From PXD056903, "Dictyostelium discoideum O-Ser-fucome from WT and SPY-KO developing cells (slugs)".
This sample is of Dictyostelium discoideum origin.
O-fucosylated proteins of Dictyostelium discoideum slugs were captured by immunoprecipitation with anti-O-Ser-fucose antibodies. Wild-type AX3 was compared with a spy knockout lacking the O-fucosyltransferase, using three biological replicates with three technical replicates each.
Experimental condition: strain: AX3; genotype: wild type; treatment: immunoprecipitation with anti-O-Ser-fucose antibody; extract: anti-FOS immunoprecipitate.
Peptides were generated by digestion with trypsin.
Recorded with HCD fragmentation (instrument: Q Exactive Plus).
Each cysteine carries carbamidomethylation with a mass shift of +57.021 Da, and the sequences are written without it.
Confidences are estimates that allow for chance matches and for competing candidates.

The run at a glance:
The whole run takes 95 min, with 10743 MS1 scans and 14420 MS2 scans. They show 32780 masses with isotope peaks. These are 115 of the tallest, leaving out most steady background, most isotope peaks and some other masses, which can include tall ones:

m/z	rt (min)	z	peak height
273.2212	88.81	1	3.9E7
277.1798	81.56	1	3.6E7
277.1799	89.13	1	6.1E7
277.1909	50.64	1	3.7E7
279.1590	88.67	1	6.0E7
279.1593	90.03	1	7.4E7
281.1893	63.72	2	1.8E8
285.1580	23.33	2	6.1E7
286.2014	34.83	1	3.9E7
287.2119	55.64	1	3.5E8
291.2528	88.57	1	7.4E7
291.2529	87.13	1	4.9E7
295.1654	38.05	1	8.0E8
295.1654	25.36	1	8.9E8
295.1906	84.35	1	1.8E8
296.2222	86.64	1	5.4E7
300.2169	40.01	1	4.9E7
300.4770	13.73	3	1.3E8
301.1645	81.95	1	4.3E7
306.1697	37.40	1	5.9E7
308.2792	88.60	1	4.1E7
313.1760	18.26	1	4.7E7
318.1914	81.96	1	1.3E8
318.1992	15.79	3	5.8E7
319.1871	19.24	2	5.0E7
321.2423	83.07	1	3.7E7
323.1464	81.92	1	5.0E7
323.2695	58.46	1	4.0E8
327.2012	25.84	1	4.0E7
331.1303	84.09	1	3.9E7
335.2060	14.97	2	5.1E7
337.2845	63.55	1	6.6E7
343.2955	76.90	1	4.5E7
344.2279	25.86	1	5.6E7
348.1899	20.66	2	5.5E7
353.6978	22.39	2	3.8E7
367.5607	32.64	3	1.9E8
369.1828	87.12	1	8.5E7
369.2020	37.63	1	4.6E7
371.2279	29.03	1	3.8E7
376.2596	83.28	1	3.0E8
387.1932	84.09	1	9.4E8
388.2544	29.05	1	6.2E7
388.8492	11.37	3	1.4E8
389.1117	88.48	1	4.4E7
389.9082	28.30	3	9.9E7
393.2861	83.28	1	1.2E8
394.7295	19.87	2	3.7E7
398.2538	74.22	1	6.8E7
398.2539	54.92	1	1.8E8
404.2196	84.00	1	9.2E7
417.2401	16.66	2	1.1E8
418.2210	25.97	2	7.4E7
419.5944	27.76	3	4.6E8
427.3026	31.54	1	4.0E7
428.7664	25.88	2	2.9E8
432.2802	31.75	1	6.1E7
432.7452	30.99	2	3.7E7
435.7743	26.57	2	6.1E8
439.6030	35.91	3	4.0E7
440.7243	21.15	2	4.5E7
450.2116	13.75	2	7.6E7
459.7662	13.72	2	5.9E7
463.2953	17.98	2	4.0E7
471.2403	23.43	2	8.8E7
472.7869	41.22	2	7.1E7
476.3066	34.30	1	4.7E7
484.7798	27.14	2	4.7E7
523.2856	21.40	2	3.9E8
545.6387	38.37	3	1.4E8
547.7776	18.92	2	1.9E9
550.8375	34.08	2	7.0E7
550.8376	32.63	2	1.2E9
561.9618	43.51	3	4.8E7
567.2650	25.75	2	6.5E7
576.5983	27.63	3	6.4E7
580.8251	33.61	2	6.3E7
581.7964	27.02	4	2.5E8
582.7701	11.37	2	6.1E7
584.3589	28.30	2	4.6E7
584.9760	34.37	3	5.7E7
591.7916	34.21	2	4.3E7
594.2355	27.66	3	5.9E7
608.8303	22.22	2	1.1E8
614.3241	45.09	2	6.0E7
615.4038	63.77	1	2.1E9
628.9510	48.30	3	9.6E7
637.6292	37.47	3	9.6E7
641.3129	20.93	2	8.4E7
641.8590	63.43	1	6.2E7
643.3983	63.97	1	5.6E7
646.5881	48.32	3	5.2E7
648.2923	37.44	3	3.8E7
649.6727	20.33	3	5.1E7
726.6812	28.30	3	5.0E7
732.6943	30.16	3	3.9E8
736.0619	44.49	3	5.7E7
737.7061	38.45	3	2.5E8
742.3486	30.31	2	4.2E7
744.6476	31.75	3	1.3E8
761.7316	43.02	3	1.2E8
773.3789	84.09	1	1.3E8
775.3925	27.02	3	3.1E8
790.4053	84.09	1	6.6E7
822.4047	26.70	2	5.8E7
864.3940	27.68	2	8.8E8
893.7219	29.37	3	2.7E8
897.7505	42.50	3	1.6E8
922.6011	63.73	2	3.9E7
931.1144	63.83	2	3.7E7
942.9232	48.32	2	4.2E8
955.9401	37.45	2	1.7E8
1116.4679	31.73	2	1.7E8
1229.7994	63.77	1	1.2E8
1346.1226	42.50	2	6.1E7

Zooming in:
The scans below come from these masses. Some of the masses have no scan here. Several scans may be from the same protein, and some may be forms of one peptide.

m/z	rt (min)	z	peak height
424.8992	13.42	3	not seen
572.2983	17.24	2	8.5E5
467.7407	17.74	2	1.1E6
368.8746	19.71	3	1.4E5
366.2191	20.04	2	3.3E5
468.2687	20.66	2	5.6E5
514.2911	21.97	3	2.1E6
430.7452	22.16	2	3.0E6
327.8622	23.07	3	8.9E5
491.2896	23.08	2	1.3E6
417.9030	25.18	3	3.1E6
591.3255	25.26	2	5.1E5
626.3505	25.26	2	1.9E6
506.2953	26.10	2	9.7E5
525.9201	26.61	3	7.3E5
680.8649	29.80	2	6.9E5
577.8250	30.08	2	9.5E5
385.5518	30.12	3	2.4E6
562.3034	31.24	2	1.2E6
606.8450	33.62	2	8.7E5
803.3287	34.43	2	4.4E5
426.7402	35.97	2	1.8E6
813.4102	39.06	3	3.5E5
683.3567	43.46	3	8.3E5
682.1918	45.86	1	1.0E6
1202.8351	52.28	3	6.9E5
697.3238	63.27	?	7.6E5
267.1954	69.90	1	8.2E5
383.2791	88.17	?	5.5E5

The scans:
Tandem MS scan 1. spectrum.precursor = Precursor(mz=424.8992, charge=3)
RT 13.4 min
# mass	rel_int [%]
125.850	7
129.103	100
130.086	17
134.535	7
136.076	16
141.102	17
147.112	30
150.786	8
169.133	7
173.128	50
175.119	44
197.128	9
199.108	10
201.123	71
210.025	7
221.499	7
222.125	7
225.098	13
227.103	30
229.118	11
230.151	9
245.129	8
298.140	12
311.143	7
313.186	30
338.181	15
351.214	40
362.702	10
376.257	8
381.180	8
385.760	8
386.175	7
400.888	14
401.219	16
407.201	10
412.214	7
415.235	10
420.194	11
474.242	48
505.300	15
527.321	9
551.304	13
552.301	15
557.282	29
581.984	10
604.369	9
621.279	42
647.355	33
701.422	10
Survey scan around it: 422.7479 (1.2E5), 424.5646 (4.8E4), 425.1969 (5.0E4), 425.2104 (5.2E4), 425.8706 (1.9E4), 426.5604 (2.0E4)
Fragment annotation: y1 147.11, y3 376.26, y4 505.30, y5 604.37, y6 701.42, y6++ 351.21, y10++ 552.30, y11+++ 400.89, b3 298.14, y1-H2O 129.10, y1-NH3 130.09, a2 141.10, y11+++ isotope 401.22
Interpretation: APEATTPVETKK picked at isotope +1, probability 99%

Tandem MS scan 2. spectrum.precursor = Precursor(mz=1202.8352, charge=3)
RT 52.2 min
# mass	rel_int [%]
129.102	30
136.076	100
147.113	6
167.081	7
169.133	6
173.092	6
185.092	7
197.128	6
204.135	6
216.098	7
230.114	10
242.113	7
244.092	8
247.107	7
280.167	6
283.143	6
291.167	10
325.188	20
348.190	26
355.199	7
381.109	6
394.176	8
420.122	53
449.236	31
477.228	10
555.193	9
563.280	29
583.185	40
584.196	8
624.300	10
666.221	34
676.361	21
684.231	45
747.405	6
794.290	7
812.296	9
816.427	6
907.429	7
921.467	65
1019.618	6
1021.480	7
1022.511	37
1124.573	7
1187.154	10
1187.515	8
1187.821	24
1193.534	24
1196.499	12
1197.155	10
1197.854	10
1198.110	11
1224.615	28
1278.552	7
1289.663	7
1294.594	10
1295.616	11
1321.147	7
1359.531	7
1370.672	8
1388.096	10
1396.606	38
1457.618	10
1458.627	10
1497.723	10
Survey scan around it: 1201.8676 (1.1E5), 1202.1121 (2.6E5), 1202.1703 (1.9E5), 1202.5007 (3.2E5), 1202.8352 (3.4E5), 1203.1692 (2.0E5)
Fragment annotation: none
Interpretation: unknown

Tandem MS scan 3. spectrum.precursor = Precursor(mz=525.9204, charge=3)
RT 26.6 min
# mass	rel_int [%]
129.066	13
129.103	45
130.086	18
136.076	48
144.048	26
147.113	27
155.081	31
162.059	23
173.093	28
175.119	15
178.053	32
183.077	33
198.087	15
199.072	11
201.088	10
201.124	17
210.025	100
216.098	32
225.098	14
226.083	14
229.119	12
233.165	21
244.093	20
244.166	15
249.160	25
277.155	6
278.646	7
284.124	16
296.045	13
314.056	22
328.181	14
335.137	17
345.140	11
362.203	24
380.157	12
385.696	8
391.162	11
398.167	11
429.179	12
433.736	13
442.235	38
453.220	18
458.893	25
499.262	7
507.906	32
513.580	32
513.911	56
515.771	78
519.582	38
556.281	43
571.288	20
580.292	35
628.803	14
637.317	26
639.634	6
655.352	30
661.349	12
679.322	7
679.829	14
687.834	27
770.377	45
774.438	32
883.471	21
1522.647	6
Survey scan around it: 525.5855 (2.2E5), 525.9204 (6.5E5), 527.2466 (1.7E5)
Fragment annotation: y1 147.11, y3 362.20, y4 499.26, y5 556.28, y5++ 278.65, y6 655.35, y6++ 328.18, y7 770.38, y7++ 385.70, y8 883.47, y8++ 442.24, y9++ 515.77, y10++ 580.29, y11++ 637.32, y12++ 687.83, y12+++ 458.89, b2 201.09, y1-H2O 129.10, y1-NH3 130.09, y10-H2O++ 571.29, y11-NH3++ 628.80, y12-NH3++ 679.32, b2-H2O 183.08, b3-H2O 284.12, b4-H2O 398.17, a2 173.09, precursor-H2O+++ 519.58, int TN-H2O 198.09, int LD-CO 201.12, int TN 216.10, int HS 225.10, int NE-H2O 226.08, int LD 229.12, int NE 244.09, int TNE 345.14, int NEF 391.16, y12-NH3++ isotope 679.83
Interpretation: EATNEFLDVGHSQK picked at isotope +1, probability 99%

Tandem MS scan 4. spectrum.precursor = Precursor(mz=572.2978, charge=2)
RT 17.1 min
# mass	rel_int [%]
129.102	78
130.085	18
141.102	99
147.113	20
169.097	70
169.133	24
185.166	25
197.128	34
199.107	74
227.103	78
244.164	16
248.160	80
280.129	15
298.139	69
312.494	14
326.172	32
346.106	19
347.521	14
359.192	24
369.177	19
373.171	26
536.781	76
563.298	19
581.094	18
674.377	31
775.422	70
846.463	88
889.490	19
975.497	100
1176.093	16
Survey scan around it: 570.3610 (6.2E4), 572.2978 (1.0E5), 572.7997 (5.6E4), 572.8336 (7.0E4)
Fragment annotation: y1 147.11, y2 248.16, y6 674.38, y7 775.42, y8 846.46, y9 975.50, y10++ 536.78, b2 169.10, b3 298.14, b4 369.18, y1-H2O 129.10, y1-NH3 130.09, y3-H2O 359.19, b3-H2O 280.13, a2 141.10, precursor-H2O++ 563.30, int PV-CO 169.13, int PV 197.13, int TP 199.11, int PE 227.10, int PVE 326.17
Interpretation: APEATTPVETK, probability 99%

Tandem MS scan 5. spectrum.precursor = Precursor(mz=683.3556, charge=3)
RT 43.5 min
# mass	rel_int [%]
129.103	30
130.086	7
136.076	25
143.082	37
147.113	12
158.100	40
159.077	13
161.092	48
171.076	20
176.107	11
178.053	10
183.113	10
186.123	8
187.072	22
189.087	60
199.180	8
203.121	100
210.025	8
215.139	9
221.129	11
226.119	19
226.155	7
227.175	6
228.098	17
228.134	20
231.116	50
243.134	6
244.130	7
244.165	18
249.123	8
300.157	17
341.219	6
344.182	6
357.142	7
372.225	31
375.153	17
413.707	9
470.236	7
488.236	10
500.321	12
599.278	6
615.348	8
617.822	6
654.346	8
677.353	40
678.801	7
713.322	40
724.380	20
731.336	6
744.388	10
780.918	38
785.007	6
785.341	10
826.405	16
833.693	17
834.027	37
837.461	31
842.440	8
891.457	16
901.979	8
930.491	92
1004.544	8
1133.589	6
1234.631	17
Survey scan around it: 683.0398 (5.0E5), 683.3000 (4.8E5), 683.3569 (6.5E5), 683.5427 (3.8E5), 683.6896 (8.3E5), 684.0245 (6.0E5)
Fragment annotation: y1 147.11, y3 372.23, y4 500.32, y5 615.35, y6 744.39, y7 891.46, y8 1004.54, y9 1133.59, y10 1234.63, y10++ 617.82, y12++ 724.38, y13++ 780.92, y14++ 837.46, y15++ 901.98, y16++ 930.49, y17+++ 654.35, b2 189.09, b4 375.15, b5 488.24, y1-H2O 129.10, y1-NH3 130.09, b2-H2O 171.08, b3-H2O 228.10, b4-H2O 357.14, a2 161.09, precursor-H2O+++ 677.35, int TG 159.08, int GE 187.07, int IL-CO 199.18, int EI-CO 215.14, int PQ 226.12, int KP 226.16, int IL 227.18, int LN 228.13, int EI 243.13, int DK 244.13, int GEI 300.16, int ILN 341.22, int TEI 344.18
Interpretation: STGEILNVTEIFEDKPQK, probability 98%

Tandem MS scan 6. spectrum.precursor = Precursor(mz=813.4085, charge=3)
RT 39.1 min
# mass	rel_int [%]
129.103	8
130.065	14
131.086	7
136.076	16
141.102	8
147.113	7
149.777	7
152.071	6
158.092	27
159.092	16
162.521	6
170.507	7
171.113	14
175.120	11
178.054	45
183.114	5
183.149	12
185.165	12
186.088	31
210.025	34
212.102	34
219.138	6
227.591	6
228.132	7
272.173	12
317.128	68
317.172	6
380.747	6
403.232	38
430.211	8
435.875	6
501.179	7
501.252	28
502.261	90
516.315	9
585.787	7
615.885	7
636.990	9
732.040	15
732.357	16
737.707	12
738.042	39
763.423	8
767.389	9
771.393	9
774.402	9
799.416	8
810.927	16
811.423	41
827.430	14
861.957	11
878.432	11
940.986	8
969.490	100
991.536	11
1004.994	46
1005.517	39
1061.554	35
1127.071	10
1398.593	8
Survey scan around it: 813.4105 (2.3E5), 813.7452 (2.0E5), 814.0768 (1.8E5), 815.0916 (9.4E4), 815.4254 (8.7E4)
Fragment annotation: y1 175.12, y4 502.26, y7 827.43, y17++ 969.49, y18++ 1004.99, y19++ 1061.55, y20++ 1127.07, b2 186.09, b3 317.13, b4 430.21, b5 501.25, b8 811.42, a2 158.09, int PN 212.10, int VQ 228.13, imm(Y) 136.08
Interpretation: NAMLAPNVQLYSATHPIDPTER, probability 90%

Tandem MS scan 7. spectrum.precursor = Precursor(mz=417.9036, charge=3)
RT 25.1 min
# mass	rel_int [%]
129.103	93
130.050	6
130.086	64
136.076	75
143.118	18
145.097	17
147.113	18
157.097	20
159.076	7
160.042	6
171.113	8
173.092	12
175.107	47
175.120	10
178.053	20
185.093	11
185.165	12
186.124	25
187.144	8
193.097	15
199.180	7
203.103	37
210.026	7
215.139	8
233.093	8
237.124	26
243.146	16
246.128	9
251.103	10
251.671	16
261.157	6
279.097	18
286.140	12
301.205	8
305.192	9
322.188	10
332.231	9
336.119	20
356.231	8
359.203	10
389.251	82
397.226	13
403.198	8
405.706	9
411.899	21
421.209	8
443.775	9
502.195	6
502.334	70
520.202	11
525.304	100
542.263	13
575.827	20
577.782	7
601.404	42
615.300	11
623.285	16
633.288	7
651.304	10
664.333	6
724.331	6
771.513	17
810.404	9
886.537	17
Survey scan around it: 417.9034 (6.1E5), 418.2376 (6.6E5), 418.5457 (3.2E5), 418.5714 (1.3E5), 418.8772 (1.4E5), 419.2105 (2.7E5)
Fragment annotation: y1 147.11, y3 332.23, y4 389.25, y5 502.33, y5++ 251.67, y6 601.40, y6++ 301.21, y8 771.51, y9 886.54, y9++ 443.78, y10++ 525.30, y11++ 575.83, b2 203.10, b6 651.30, y1-H2O 129.10, y1-NH3 130.09, b2-H2O 185.09, b5-H2O 520.20, b6-H2O 633.29, a2 175.11, precursor-H2O+++ 411.90, int GI-CO 143.12, int GI 171.11, int GK 186.12, int GGK 243.15, int YD-CO 251.10, int YD 279.10, int DGI 286.14, int YDG 336.12, int IGGK 356.23, imm(Y) 136.08
Interpretation: TTYDGIVIGGKK, probability 99%

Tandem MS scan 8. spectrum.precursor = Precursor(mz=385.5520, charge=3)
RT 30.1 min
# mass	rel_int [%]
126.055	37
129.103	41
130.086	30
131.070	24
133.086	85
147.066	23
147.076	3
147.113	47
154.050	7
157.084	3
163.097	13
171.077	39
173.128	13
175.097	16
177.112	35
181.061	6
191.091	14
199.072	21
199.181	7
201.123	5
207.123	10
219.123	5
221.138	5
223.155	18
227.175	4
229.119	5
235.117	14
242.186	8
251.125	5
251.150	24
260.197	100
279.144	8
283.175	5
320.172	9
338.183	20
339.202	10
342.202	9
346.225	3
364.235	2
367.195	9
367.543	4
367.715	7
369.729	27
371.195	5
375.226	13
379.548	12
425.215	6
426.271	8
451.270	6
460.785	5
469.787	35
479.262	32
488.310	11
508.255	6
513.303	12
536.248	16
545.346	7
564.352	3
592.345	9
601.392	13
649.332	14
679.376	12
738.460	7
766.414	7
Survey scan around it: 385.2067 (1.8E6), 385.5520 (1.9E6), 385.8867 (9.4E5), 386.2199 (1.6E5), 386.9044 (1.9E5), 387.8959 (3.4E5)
Fragment annotation: y1 147.11, y2 260.20, y3 375.23, y4 488.31, y5 601.39, y6++ 369.73, y7++ 426.27, y8++ 469.79, y9++ 513.30, y1-H2O 129.10, y1-NH3 130.09, y2-H2O 242.19, y8-H2O++ 460.79, b2-H2O 199.07, b5-H2O 536.25, b6-H2O 649.33, precursor-H2O+++ 379.55, int SIH-H2O 320.17, int SIH 338.18, int IID 342.20, int IHI 364.24, int SSIH 425.22, int SIHI 451.27, int HIID 479.26
Interpretation: ESSIHIIDIK, probability 99%

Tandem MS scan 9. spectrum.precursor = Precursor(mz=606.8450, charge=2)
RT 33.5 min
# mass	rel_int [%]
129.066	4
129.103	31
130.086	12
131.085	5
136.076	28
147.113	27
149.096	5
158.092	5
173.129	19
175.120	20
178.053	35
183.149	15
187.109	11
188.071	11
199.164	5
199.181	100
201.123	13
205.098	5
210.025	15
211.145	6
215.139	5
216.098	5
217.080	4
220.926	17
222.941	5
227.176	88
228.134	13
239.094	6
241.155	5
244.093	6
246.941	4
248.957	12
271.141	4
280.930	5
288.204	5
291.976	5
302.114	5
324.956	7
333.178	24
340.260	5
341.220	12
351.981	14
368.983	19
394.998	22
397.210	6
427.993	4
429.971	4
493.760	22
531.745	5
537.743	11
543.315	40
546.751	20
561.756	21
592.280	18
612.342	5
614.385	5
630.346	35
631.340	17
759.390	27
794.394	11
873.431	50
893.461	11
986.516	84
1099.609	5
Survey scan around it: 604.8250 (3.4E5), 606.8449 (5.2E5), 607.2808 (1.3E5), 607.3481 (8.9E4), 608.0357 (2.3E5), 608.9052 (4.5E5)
Fragment annotation: y1 147.11, y3 333.18, y5 543.32, y6 630.35, y7 759.39, y8 873.43, y9 986.52, y9++ 493.76, y10 1099.61, b2 227.18, b3 340.26, y1-H2O 129.10, y1-NH3 130.09, a2 199.18, int PL-CO 183.15, int PL 211.15, int NE-CO 216.10, int ES 217.08, int LN 228.13, int NE 244.09, int LLN 341.22, int PLGE 397.21
Interpretation: ILLNESPLGEK, probability 99%

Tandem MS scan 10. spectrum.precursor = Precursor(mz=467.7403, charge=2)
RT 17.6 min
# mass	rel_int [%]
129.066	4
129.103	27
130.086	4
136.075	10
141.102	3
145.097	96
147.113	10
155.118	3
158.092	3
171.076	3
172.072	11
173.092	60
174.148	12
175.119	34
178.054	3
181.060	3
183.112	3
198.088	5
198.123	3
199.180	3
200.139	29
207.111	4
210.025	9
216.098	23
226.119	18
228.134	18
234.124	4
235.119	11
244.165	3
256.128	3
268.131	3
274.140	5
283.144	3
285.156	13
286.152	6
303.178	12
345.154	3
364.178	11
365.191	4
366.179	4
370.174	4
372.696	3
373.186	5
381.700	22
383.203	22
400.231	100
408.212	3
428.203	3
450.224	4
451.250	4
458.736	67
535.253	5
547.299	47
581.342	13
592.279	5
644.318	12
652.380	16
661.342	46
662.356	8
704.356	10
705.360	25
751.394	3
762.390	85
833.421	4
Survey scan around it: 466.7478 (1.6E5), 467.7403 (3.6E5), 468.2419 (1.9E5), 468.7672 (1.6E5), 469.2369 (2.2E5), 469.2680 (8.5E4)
Fragment annotation: y1 175.12, y2 303.18, y3 400.23, y4 547.30, y5 661.34, y6 762.39, y6++ 381.70, y7 833.42, b2 173.09, b3 274.14, b5 535.25, y1-NH3 158.09, y2-NH3 286.15, y3-NH3 383.20, y5-NH3 644.32, y6-H2O++ 372.70, y6-NH3++ 373.19, y7-H2O++ 408.21, b3-H2O 256.13, b4-H2O 370.17, a2 145.10, precursor-H2O++ 458.74, int TN-H2O 198.09, int PQ-CO 198.12, int TN 216.10, int PQ 226.12
Interpretation: TATNFPQR, probability 99%

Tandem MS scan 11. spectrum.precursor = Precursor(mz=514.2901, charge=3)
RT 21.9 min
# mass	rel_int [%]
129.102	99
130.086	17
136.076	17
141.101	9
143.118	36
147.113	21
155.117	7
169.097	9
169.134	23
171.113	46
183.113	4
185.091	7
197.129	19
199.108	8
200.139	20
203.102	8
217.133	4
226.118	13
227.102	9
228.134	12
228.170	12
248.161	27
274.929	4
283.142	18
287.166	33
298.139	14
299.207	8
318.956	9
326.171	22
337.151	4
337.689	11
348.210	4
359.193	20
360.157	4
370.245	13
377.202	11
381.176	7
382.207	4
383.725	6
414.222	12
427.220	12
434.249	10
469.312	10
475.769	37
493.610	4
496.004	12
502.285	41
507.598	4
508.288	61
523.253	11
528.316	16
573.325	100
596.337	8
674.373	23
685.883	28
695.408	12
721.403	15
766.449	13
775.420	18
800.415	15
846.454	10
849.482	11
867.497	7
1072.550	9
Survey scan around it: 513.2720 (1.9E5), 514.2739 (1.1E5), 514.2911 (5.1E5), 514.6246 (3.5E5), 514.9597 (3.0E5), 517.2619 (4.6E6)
Against scan 4, the neutral mass is about 397.27 Da heavier. The peaks in common include scan 4's y1, y2, y6, y7 and y8. Moved by the same mass: scan 4's b3 to 695.41 (b7 here), b4 to 766.45 (b8 here).
Fragment annotation: y1 147.11, y2 248.16, y3 377.20, y5 573.33, y5++ 287.17, y6 674.37, y6++ 337.69, y7 775.42, y8 846.45, y10 1072.55, y13++ 685.88, y14++ 721.40, b2 171.11, b5 469.31, b7 695.41, b7++ 348.21, b8 766.45, b8++ 383.73, b9 867.50, b9++ 434.25, y1-H2O 129.10, y1-NH3 130.09, y3-H2O 359.19, b9-H2O 849.48, b10-H2O++ 475.77, a2 143.12, precursor-H2O+++ 508.29, int AP-CO 141.10, int AP 169.10, int PV-CO 169.13, int TT-H2O 185.09, int PV 197.13, int TP 199.11, int KA 200.14, int TT 203.10, int PE 227.10, int VK 228.17, int APE 298.14, int AVK 299.21, int PVE 326.17, int AVKA 370.25, int TPVE 427.22
Interpretation: VAVKAPEATTPVETK, probability 99%

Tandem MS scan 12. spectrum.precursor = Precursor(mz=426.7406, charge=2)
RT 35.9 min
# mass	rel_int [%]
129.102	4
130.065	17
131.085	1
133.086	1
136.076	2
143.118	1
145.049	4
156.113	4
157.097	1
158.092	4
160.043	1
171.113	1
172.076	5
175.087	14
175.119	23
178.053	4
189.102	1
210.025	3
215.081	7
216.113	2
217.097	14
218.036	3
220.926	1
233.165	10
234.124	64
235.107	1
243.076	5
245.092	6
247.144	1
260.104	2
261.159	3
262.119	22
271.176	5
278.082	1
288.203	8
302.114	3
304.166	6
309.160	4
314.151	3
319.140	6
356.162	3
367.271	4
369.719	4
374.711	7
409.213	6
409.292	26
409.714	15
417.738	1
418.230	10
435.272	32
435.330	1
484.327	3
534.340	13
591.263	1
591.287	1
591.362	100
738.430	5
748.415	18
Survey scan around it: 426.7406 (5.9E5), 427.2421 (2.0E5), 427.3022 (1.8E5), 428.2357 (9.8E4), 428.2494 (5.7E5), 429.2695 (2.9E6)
Fragment annotation: y1 175.12, y2 288.20, y3 435.27, y4 534.34, y5 591.36, y6 738.43, y6++ 369.72, b2 262.12, b3 319.14, y1-NH3 158.09, y2-NH3 271.18, b2-NH3 245.09, b3-NH3 302.11, a2 234.12, precursor-H2O++ 417.74, precursor-NH3++ 418.23, int GV-CO 129.10, int GV 157.10, int FI-CO 233.17, int VF 247.14, int FI 261.16, int FGV 304.17
Interpretation: NFGVFIR, probability 99%

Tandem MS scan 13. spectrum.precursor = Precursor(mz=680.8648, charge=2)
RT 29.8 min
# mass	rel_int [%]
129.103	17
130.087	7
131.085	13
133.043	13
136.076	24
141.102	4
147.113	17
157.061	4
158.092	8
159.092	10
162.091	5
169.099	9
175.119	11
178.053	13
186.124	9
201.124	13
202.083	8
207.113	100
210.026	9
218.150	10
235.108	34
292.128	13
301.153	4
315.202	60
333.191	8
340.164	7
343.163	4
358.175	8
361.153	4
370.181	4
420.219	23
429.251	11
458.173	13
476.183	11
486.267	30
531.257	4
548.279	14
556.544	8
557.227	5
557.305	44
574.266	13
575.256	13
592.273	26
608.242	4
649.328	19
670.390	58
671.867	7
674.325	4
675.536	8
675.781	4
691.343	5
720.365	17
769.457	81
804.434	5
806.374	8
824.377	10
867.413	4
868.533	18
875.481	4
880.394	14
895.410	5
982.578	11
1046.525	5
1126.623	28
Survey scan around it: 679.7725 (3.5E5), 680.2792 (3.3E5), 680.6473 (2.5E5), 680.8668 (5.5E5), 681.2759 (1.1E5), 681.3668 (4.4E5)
Fragment annotation: y1 147.11, y2 218.15, y3 315.20, y4 429.25, y5 486.27, y6 557.31, y7 670.39, y8 769.46, y9 868.53, y10 982.58, y12 1126.62, b2 235.11, b3 292.13, b6 592.27, b7 691.34, b8 804.43, b11 1046.53, y1-H2O 129.10, y1-NH3 130.09, y2-NH3 201.12, b4-H2O 361.15, b5-NH3 476.18, b6-H2O 574.27, a2 207.11, precursor-H2O++ 671.87, int PA-CO 141.10, int PA 169.10, int SN 202.08, int SNV 301.15, int AGNP 340.16, int GSNV 358.18
Interpretation: SFGSNVVIAGNPAK, probability 99%

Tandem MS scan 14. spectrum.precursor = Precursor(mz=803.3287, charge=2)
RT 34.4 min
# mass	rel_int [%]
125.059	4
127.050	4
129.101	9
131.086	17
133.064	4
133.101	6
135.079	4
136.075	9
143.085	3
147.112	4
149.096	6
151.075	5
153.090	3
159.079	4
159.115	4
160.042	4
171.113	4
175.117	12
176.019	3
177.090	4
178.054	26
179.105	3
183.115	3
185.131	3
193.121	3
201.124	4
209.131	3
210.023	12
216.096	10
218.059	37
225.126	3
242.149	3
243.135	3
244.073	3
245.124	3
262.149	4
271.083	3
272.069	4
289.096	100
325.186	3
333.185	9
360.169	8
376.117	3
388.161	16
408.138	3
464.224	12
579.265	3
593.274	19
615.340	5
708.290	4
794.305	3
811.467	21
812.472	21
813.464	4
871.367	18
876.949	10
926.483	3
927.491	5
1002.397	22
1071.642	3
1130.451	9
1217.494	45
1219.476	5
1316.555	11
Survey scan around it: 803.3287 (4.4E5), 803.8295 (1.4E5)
Fragment annotation: y1 175.12, y2 262.15, y3 333.19, y4 464.22, y5 593.27, y6 708.29, y7 871.37, y8 1002.40, y9 1130.45, y10 1217.49, y11 1316.56, b2 218.06, b3 289.10, b4 388.16, y2-NH3 245.12, b3-H2O 271.08, a4 360.17, precursor-NH3++ 794.31, int AV 171.11, int SQ 216.10, int DEM 376.12, int YDE 408.14, imm(Y) 136.08
Interpretation: CGAVSQMYDEMASR picked at isotope +1, probability 99%

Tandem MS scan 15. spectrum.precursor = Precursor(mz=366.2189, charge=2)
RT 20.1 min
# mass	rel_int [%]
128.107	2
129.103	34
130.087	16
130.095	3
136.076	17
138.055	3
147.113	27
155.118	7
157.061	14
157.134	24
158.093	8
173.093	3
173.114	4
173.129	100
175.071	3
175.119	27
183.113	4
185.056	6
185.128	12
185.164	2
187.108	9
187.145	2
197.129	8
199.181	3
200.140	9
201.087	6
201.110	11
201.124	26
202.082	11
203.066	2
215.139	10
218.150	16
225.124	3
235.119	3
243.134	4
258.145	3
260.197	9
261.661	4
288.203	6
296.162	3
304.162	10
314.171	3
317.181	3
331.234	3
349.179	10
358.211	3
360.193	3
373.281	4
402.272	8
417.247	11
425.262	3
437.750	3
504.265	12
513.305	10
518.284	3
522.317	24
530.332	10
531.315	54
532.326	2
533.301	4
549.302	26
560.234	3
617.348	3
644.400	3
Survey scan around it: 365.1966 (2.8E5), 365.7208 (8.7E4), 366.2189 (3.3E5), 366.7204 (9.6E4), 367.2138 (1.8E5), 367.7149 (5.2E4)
Fragment annotation: y1 147.11, y2 218.15, y3 331.23, y4 402.27, y5 531.32, y6 644.40, b2 201.12, y1-H2O 129.10, y1-NH3 130.09, y2-H2O 200.14, y5-H2O 513.31, b2-H2O 183.11, a2 173.13, int LEA-H2O 296.16, int LEA 314.17
Interpretation: SLEAIAK, probability 95%

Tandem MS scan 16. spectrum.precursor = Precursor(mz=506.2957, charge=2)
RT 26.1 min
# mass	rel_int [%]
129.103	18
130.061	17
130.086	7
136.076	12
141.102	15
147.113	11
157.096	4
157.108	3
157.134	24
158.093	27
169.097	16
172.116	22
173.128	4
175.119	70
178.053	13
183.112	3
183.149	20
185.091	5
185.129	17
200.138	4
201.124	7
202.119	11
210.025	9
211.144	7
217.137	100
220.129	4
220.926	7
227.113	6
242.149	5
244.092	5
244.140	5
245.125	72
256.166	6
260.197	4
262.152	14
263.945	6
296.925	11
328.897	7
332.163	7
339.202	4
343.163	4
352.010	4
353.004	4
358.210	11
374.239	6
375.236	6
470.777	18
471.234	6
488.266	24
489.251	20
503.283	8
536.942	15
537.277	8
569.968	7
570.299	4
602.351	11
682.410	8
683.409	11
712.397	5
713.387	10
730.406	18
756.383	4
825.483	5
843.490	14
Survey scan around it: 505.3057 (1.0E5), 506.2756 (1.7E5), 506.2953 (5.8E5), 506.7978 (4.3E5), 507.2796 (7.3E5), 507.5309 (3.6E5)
Fragment annotation: y1 147.11, y2 260.20, y3 374.24, y4 503.28, y5 602.35, y6 730.41, y7 843.49, y8++ 470.78, b2 169.10, y1-H2O 129.10, y1-NH3 130.09, y6-H2O 712.40, y6-NH3 713.39, y7-H2O 825.48, a2 141.10
Interpretation: APIQVENLK, probability 99%

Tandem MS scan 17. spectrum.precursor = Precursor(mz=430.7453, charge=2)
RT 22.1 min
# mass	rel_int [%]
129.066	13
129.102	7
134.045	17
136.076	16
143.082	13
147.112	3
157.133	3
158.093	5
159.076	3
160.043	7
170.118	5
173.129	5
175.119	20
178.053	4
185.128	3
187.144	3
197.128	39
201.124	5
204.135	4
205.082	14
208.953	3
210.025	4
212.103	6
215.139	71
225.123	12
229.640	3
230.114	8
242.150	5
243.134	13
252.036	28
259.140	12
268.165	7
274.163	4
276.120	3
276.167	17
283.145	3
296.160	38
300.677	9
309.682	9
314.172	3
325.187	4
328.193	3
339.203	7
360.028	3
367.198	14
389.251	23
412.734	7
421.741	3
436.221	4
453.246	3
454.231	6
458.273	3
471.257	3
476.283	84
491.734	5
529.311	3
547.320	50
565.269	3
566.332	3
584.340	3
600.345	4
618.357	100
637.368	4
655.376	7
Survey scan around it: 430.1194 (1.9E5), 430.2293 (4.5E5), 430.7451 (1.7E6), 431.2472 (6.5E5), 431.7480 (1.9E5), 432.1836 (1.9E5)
Fragment annotation: y1 175.12, y2 276.17, y3 389.25, y4 476.28, y5 547.32, y5++ 274.16, y6 618.36, y6++ 309.68, b2 243.13, b3 314.17, y1-NH3 158.09, y2-NH3 259.14, y4-H2O 458.27, y4-H2O++ 229.64, y5-H2O 529.31, y6-H2O 600.35, y6-H2O++ 300.68, b2-H2O 225.12, b3-H2O 296.16, b4-H2O 367.20, b5-H2O 454.23, a2 215.14, precursor-H2O++ 421.74, int AA 143.08, int IA-CO 157.13, int AS 159.08, int SL-CO 173.13, int IA 185.13, int SL 201.12, int AAS-H2O 212.10, int AAS 230.11
Interpretation: EIAASLTR, probability 99%

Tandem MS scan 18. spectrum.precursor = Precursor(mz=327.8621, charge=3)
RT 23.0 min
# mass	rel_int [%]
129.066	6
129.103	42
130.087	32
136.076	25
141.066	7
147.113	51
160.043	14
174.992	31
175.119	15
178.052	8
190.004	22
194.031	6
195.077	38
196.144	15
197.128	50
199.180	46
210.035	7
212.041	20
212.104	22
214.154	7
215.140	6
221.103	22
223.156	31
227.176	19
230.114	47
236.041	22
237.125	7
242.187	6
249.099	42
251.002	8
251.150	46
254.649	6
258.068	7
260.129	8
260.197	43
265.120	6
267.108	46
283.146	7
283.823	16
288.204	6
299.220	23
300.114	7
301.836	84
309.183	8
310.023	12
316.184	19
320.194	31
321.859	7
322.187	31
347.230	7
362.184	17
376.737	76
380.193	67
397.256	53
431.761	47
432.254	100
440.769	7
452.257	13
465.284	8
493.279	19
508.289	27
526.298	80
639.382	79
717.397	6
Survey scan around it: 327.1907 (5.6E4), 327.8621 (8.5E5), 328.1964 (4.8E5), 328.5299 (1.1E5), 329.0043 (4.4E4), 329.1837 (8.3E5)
Fragment annotation: y1 147.11, y2 260.20, y3 397.26, y4 526.30, y5 639.38, y5++ 320.19, y6++ 376.74, y7++ 440.77, b2 230.11, y1-H2O 129.10, y1-NH3 130.09, y2-H2O 242.19, y4-H2O 508.29, y4-H2O++ 254.65, y7-H2O++ 431.76, y7-NH3++ 432.25, b2-H2O 212.10, precursor-H2O+++ 321.86, precursor-NH3+++ 322.19, int LL-CO 199.18, int HL-CO 223.16, int LL 227.18, int EH-H2O 249.10, int HL 251.15, int EH 267.11, int LEH-H2O 362.18, int LEH 380.19, int LLEH 493.28
Interpretation: TQLLEHLK, probability 99%

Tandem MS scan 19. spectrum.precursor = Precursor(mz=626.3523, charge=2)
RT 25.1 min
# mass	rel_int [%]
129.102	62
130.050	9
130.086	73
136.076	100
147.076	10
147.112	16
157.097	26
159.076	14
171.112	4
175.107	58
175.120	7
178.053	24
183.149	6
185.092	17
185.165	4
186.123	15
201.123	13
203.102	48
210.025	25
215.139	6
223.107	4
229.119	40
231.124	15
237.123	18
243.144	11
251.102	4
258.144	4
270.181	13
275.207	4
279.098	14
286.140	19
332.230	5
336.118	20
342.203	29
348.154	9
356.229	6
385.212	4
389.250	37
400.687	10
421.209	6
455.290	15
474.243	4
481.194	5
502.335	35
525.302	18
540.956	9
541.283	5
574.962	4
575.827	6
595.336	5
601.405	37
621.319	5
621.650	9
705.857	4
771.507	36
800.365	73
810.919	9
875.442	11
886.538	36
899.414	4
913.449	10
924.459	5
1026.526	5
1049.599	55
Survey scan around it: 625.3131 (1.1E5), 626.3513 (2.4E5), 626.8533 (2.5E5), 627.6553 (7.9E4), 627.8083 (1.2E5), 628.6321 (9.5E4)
The same neutral mass as scan 7, in a different charge state and at about the same time. Shared peaks include scan 7's y3, y4, y5, y6, y8, y9, y10++ and y11++.
Fragment annotation: y1 147.11, y2 275.21, y3 332.23, y4 389.25, y5 502.34, y6 601.41, y8 771.51, y9 886.54, y10 1049.60, y10++ 525.30, y11++ 575.83, b2 203.10, b4 481.19, y1-H2O 129.10, y1-NH3 130.09, b2-H2O 185.09, b3-H2O 348.15, a2 175.11, int GI 171.11, int GK 186.12, int GGK 243.14, int YD-CO 251.10, int GIV 270.18, int YD 279.10, int DGI 286.14, int YDG 336.12, int IGGK 356.23, imm(Y) 136.08
Interpretation: TTYDGIVIGGKK, probability 99%

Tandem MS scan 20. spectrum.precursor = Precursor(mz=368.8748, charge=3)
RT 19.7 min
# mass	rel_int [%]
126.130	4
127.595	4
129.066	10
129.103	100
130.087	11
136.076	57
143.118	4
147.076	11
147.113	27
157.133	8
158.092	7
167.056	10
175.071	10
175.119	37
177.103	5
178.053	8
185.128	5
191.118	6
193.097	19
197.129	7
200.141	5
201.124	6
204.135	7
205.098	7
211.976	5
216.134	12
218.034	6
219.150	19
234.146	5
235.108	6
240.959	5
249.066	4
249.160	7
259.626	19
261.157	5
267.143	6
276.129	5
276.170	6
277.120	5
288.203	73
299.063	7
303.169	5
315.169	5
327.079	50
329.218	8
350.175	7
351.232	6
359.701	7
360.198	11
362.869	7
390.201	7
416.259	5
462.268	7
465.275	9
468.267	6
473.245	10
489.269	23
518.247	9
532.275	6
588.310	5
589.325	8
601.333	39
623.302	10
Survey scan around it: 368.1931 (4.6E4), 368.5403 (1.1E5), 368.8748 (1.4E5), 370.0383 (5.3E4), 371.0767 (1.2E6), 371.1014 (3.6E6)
Fragment annotation: y1 175.12, y2 288.20, y5 601.33, y8++ 465.28, b2 175.07, b4 390.20, y1-NH3 158.09, a2 147.08, precursor-NH3+++ 362.87, int SSK 303.17, int SKI 329.22
Interpretation: SSSKIPTDLR picked at isotope +1, probability 98%

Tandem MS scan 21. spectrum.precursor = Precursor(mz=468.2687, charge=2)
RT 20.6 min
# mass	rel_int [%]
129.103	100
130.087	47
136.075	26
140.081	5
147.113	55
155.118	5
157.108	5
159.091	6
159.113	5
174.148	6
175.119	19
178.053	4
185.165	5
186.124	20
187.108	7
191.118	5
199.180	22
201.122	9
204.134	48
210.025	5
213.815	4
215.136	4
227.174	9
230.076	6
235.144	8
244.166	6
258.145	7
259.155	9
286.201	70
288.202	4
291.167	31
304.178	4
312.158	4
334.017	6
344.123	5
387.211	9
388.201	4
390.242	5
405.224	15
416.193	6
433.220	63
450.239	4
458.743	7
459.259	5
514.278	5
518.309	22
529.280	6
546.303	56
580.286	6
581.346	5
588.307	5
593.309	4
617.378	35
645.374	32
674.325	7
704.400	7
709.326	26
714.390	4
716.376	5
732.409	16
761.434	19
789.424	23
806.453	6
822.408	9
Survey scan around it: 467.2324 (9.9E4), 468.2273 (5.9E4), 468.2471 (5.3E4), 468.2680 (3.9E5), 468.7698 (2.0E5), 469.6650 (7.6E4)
Fragment annotation: y1 147.11, y2 204.13, y3 291.17, b2 304.18, b3 433.22, b4 546.30, b5 645.37, b6 732.41, b7 789.42, y1-H2O 129.10, y1-NH3 130.09, y2-H2O 186.12, y2-NH3 187.11, b3-NH3 416.19, b4-NH3 529.28, b6-H2O 714.39, a3 405.22, a4 518.31, a5 617.38, a7 761.43, precursor-H2O++ 459.26
Interpretation: RFEIVSGK, probability 99%

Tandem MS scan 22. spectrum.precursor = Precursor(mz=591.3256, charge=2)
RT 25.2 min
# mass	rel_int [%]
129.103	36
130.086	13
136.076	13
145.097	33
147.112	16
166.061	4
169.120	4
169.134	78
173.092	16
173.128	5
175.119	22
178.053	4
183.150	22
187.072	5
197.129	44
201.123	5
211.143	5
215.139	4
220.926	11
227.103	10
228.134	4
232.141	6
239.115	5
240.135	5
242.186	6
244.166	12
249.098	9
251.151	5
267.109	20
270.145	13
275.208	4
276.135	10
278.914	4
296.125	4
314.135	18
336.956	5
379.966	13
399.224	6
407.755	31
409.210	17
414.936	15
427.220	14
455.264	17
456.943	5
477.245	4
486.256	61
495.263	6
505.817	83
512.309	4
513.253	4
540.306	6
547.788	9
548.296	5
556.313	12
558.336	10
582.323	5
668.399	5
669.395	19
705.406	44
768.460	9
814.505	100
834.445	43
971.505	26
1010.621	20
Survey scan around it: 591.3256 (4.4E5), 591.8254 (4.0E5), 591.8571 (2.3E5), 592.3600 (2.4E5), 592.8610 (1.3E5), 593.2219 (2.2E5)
Fragment annotation: y1 175.12, y2 232.14, y5 558.34, y6 705.41, y7 834.45, y8 971.51, y8++ 486.26, b2 211.14, b4 477.25, y7-NH3++ 409.21, b9-H2O++ 495.26, a2 183.15, precursor-H2O++ 582.32
Interpretation: PIHEFQVVGR, probability 99%

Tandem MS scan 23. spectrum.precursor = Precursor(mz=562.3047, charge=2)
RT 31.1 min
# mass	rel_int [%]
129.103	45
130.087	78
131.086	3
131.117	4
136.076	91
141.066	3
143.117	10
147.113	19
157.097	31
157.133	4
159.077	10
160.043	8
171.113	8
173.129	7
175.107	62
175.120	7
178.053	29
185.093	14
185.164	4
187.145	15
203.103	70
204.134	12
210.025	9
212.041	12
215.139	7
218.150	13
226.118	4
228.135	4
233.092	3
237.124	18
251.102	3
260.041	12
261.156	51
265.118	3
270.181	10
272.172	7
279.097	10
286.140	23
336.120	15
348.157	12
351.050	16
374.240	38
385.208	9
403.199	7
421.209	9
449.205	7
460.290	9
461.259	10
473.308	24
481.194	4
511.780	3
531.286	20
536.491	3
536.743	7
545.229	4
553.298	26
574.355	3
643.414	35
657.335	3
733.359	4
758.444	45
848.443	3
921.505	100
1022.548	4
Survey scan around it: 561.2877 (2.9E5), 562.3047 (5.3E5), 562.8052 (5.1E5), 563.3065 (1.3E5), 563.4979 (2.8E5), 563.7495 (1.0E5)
Compared with scan 7, this peptide measures about 128.09 Da lighter. Recurring here: scan 7's b2 and y1. Shifted by that mass: scan 7's y3 to 204.13 (y2 here), y4 to 261.16 (y3 here), y5 to 374.24 (y4 here), y6 to 473.31 (y5 here), y8 to 643.41 (y7 here).
Fragment annotation: y1 147.11, y2 204.13, y3 261.16, y4 374.24, y5 473.31, y7 643.41, y8 758.44, y9 921.51, y9++ 461.26, y10 1022.55, y10++ 511.78, b2 203.10, b4 481.19, y1-H2O 129.10, y1-NH3 130.09, b2-H2O 185.09, b3-H2O 348.16, a2 175.11, precursor-H2O++ 553.30, int GI-CO 143.12, int GI 171.11, int IGG 228.14, int TY-CO 237.12, int YD-CO 251.10, int TY 265.12, int GIV 270.18, int YD 279.10, int DGI 286.14, int YDG 336.12, int DGIV 385.21, int YDGI 449.21, imm(Y) 136.08
Interpretation: TTYDGIVIGGK, probability 99%

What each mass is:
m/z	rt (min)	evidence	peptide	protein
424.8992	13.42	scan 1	APEATTPVETKK picked at isotope +1	rpl11
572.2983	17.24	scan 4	APEATTPVETK	rpl11
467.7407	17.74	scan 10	TATNFPQR	rpl35
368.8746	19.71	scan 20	SSSKIPTDLR picked at isotope +1	rpl35
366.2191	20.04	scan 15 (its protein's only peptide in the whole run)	SLEAIAK	ppiD (rests on one peptide)
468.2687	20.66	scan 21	RFEIVSGK	nap1
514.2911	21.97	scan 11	VAVKAPEATTPVETK	rpl11
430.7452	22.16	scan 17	EIAASLTR	rpl18a
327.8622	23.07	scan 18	TQLLEHLK	rpl35
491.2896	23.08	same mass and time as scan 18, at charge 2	TQLLEHLK	rpl35
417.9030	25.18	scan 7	TTYDGIVIGGKK	rpl11
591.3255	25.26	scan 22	PIHEFQVVGR	rpl18a
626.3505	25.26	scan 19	TTYDGIVIGGKK	rpl11
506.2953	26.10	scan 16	APIQVENLK	nap1
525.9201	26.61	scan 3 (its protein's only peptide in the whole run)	EATNEFLDVGHSQK picked at isotope +1	cyb5B (rests on one peptide)
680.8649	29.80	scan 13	SFGSNVVIAGNPAK	DDB_G0275913 (or a close relative)
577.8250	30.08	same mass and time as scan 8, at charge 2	ESSIHIIDIK	rpl18a
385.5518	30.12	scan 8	ESSIHIIDIK	rpl18a
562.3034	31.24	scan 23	TTYDGIVIGGK	rpl11
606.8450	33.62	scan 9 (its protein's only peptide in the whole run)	ILLNESPLGEK	Chaperonin Cpn10 family protein (Q54JT0) (rests on one peptide)
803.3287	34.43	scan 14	CGAVSQMYDEMASR picked at isotope +1	rpl18a
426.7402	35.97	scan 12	NFGVFIR	rpl18a
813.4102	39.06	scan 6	NAMLAPNVQLYSATHPIDPTER	DDB_G0275913
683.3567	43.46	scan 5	STGEILNVTEIFEDKPQK	rpl18a
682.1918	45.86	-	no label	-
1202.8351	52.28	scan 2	no label	-
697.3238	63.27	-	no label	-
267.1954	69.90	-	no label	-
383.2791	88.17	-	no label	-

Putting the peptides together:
- Scans 1, 4, 7, 11, 19 and 23: 5 peptides of Large ribosomal subunit protein uL5 (rpl11, P16168). These scans cover residues 13-28 and 191-202 of its 202 residues.
- Scans 5, 8, 12, 14, 17 and 22: 6 peptides of Large ribosomal subunit protein eL20 (rpl18a, Q54MK8). These scans cover residues 2-11, 53-70, 73-79, 99-112 and 117-134 of its 171 residues.
- Scans 6 and 13: 2 peptides of Putative acetyltransferase DDB_G0275913 (DDB_G0275913, Q552S7). These scans cover residues 101-122 and 167-180 of its 190 residues. 1 of the peptides could also come from a close relative.
- Scans 10, 18 and 20: 3 peptides of Large ribosomal subunit protein uL29 (rpl35, Q54J23). These scans cover residues 16-23, 78-87 and 113-120 of its 126 residues.
- Scans 16 and 21: 2 peptides of Probable nucleosome assembly protein (nap1, Q55ED1). These scans cover residues 66-73 and 85-93 of its 321 residues.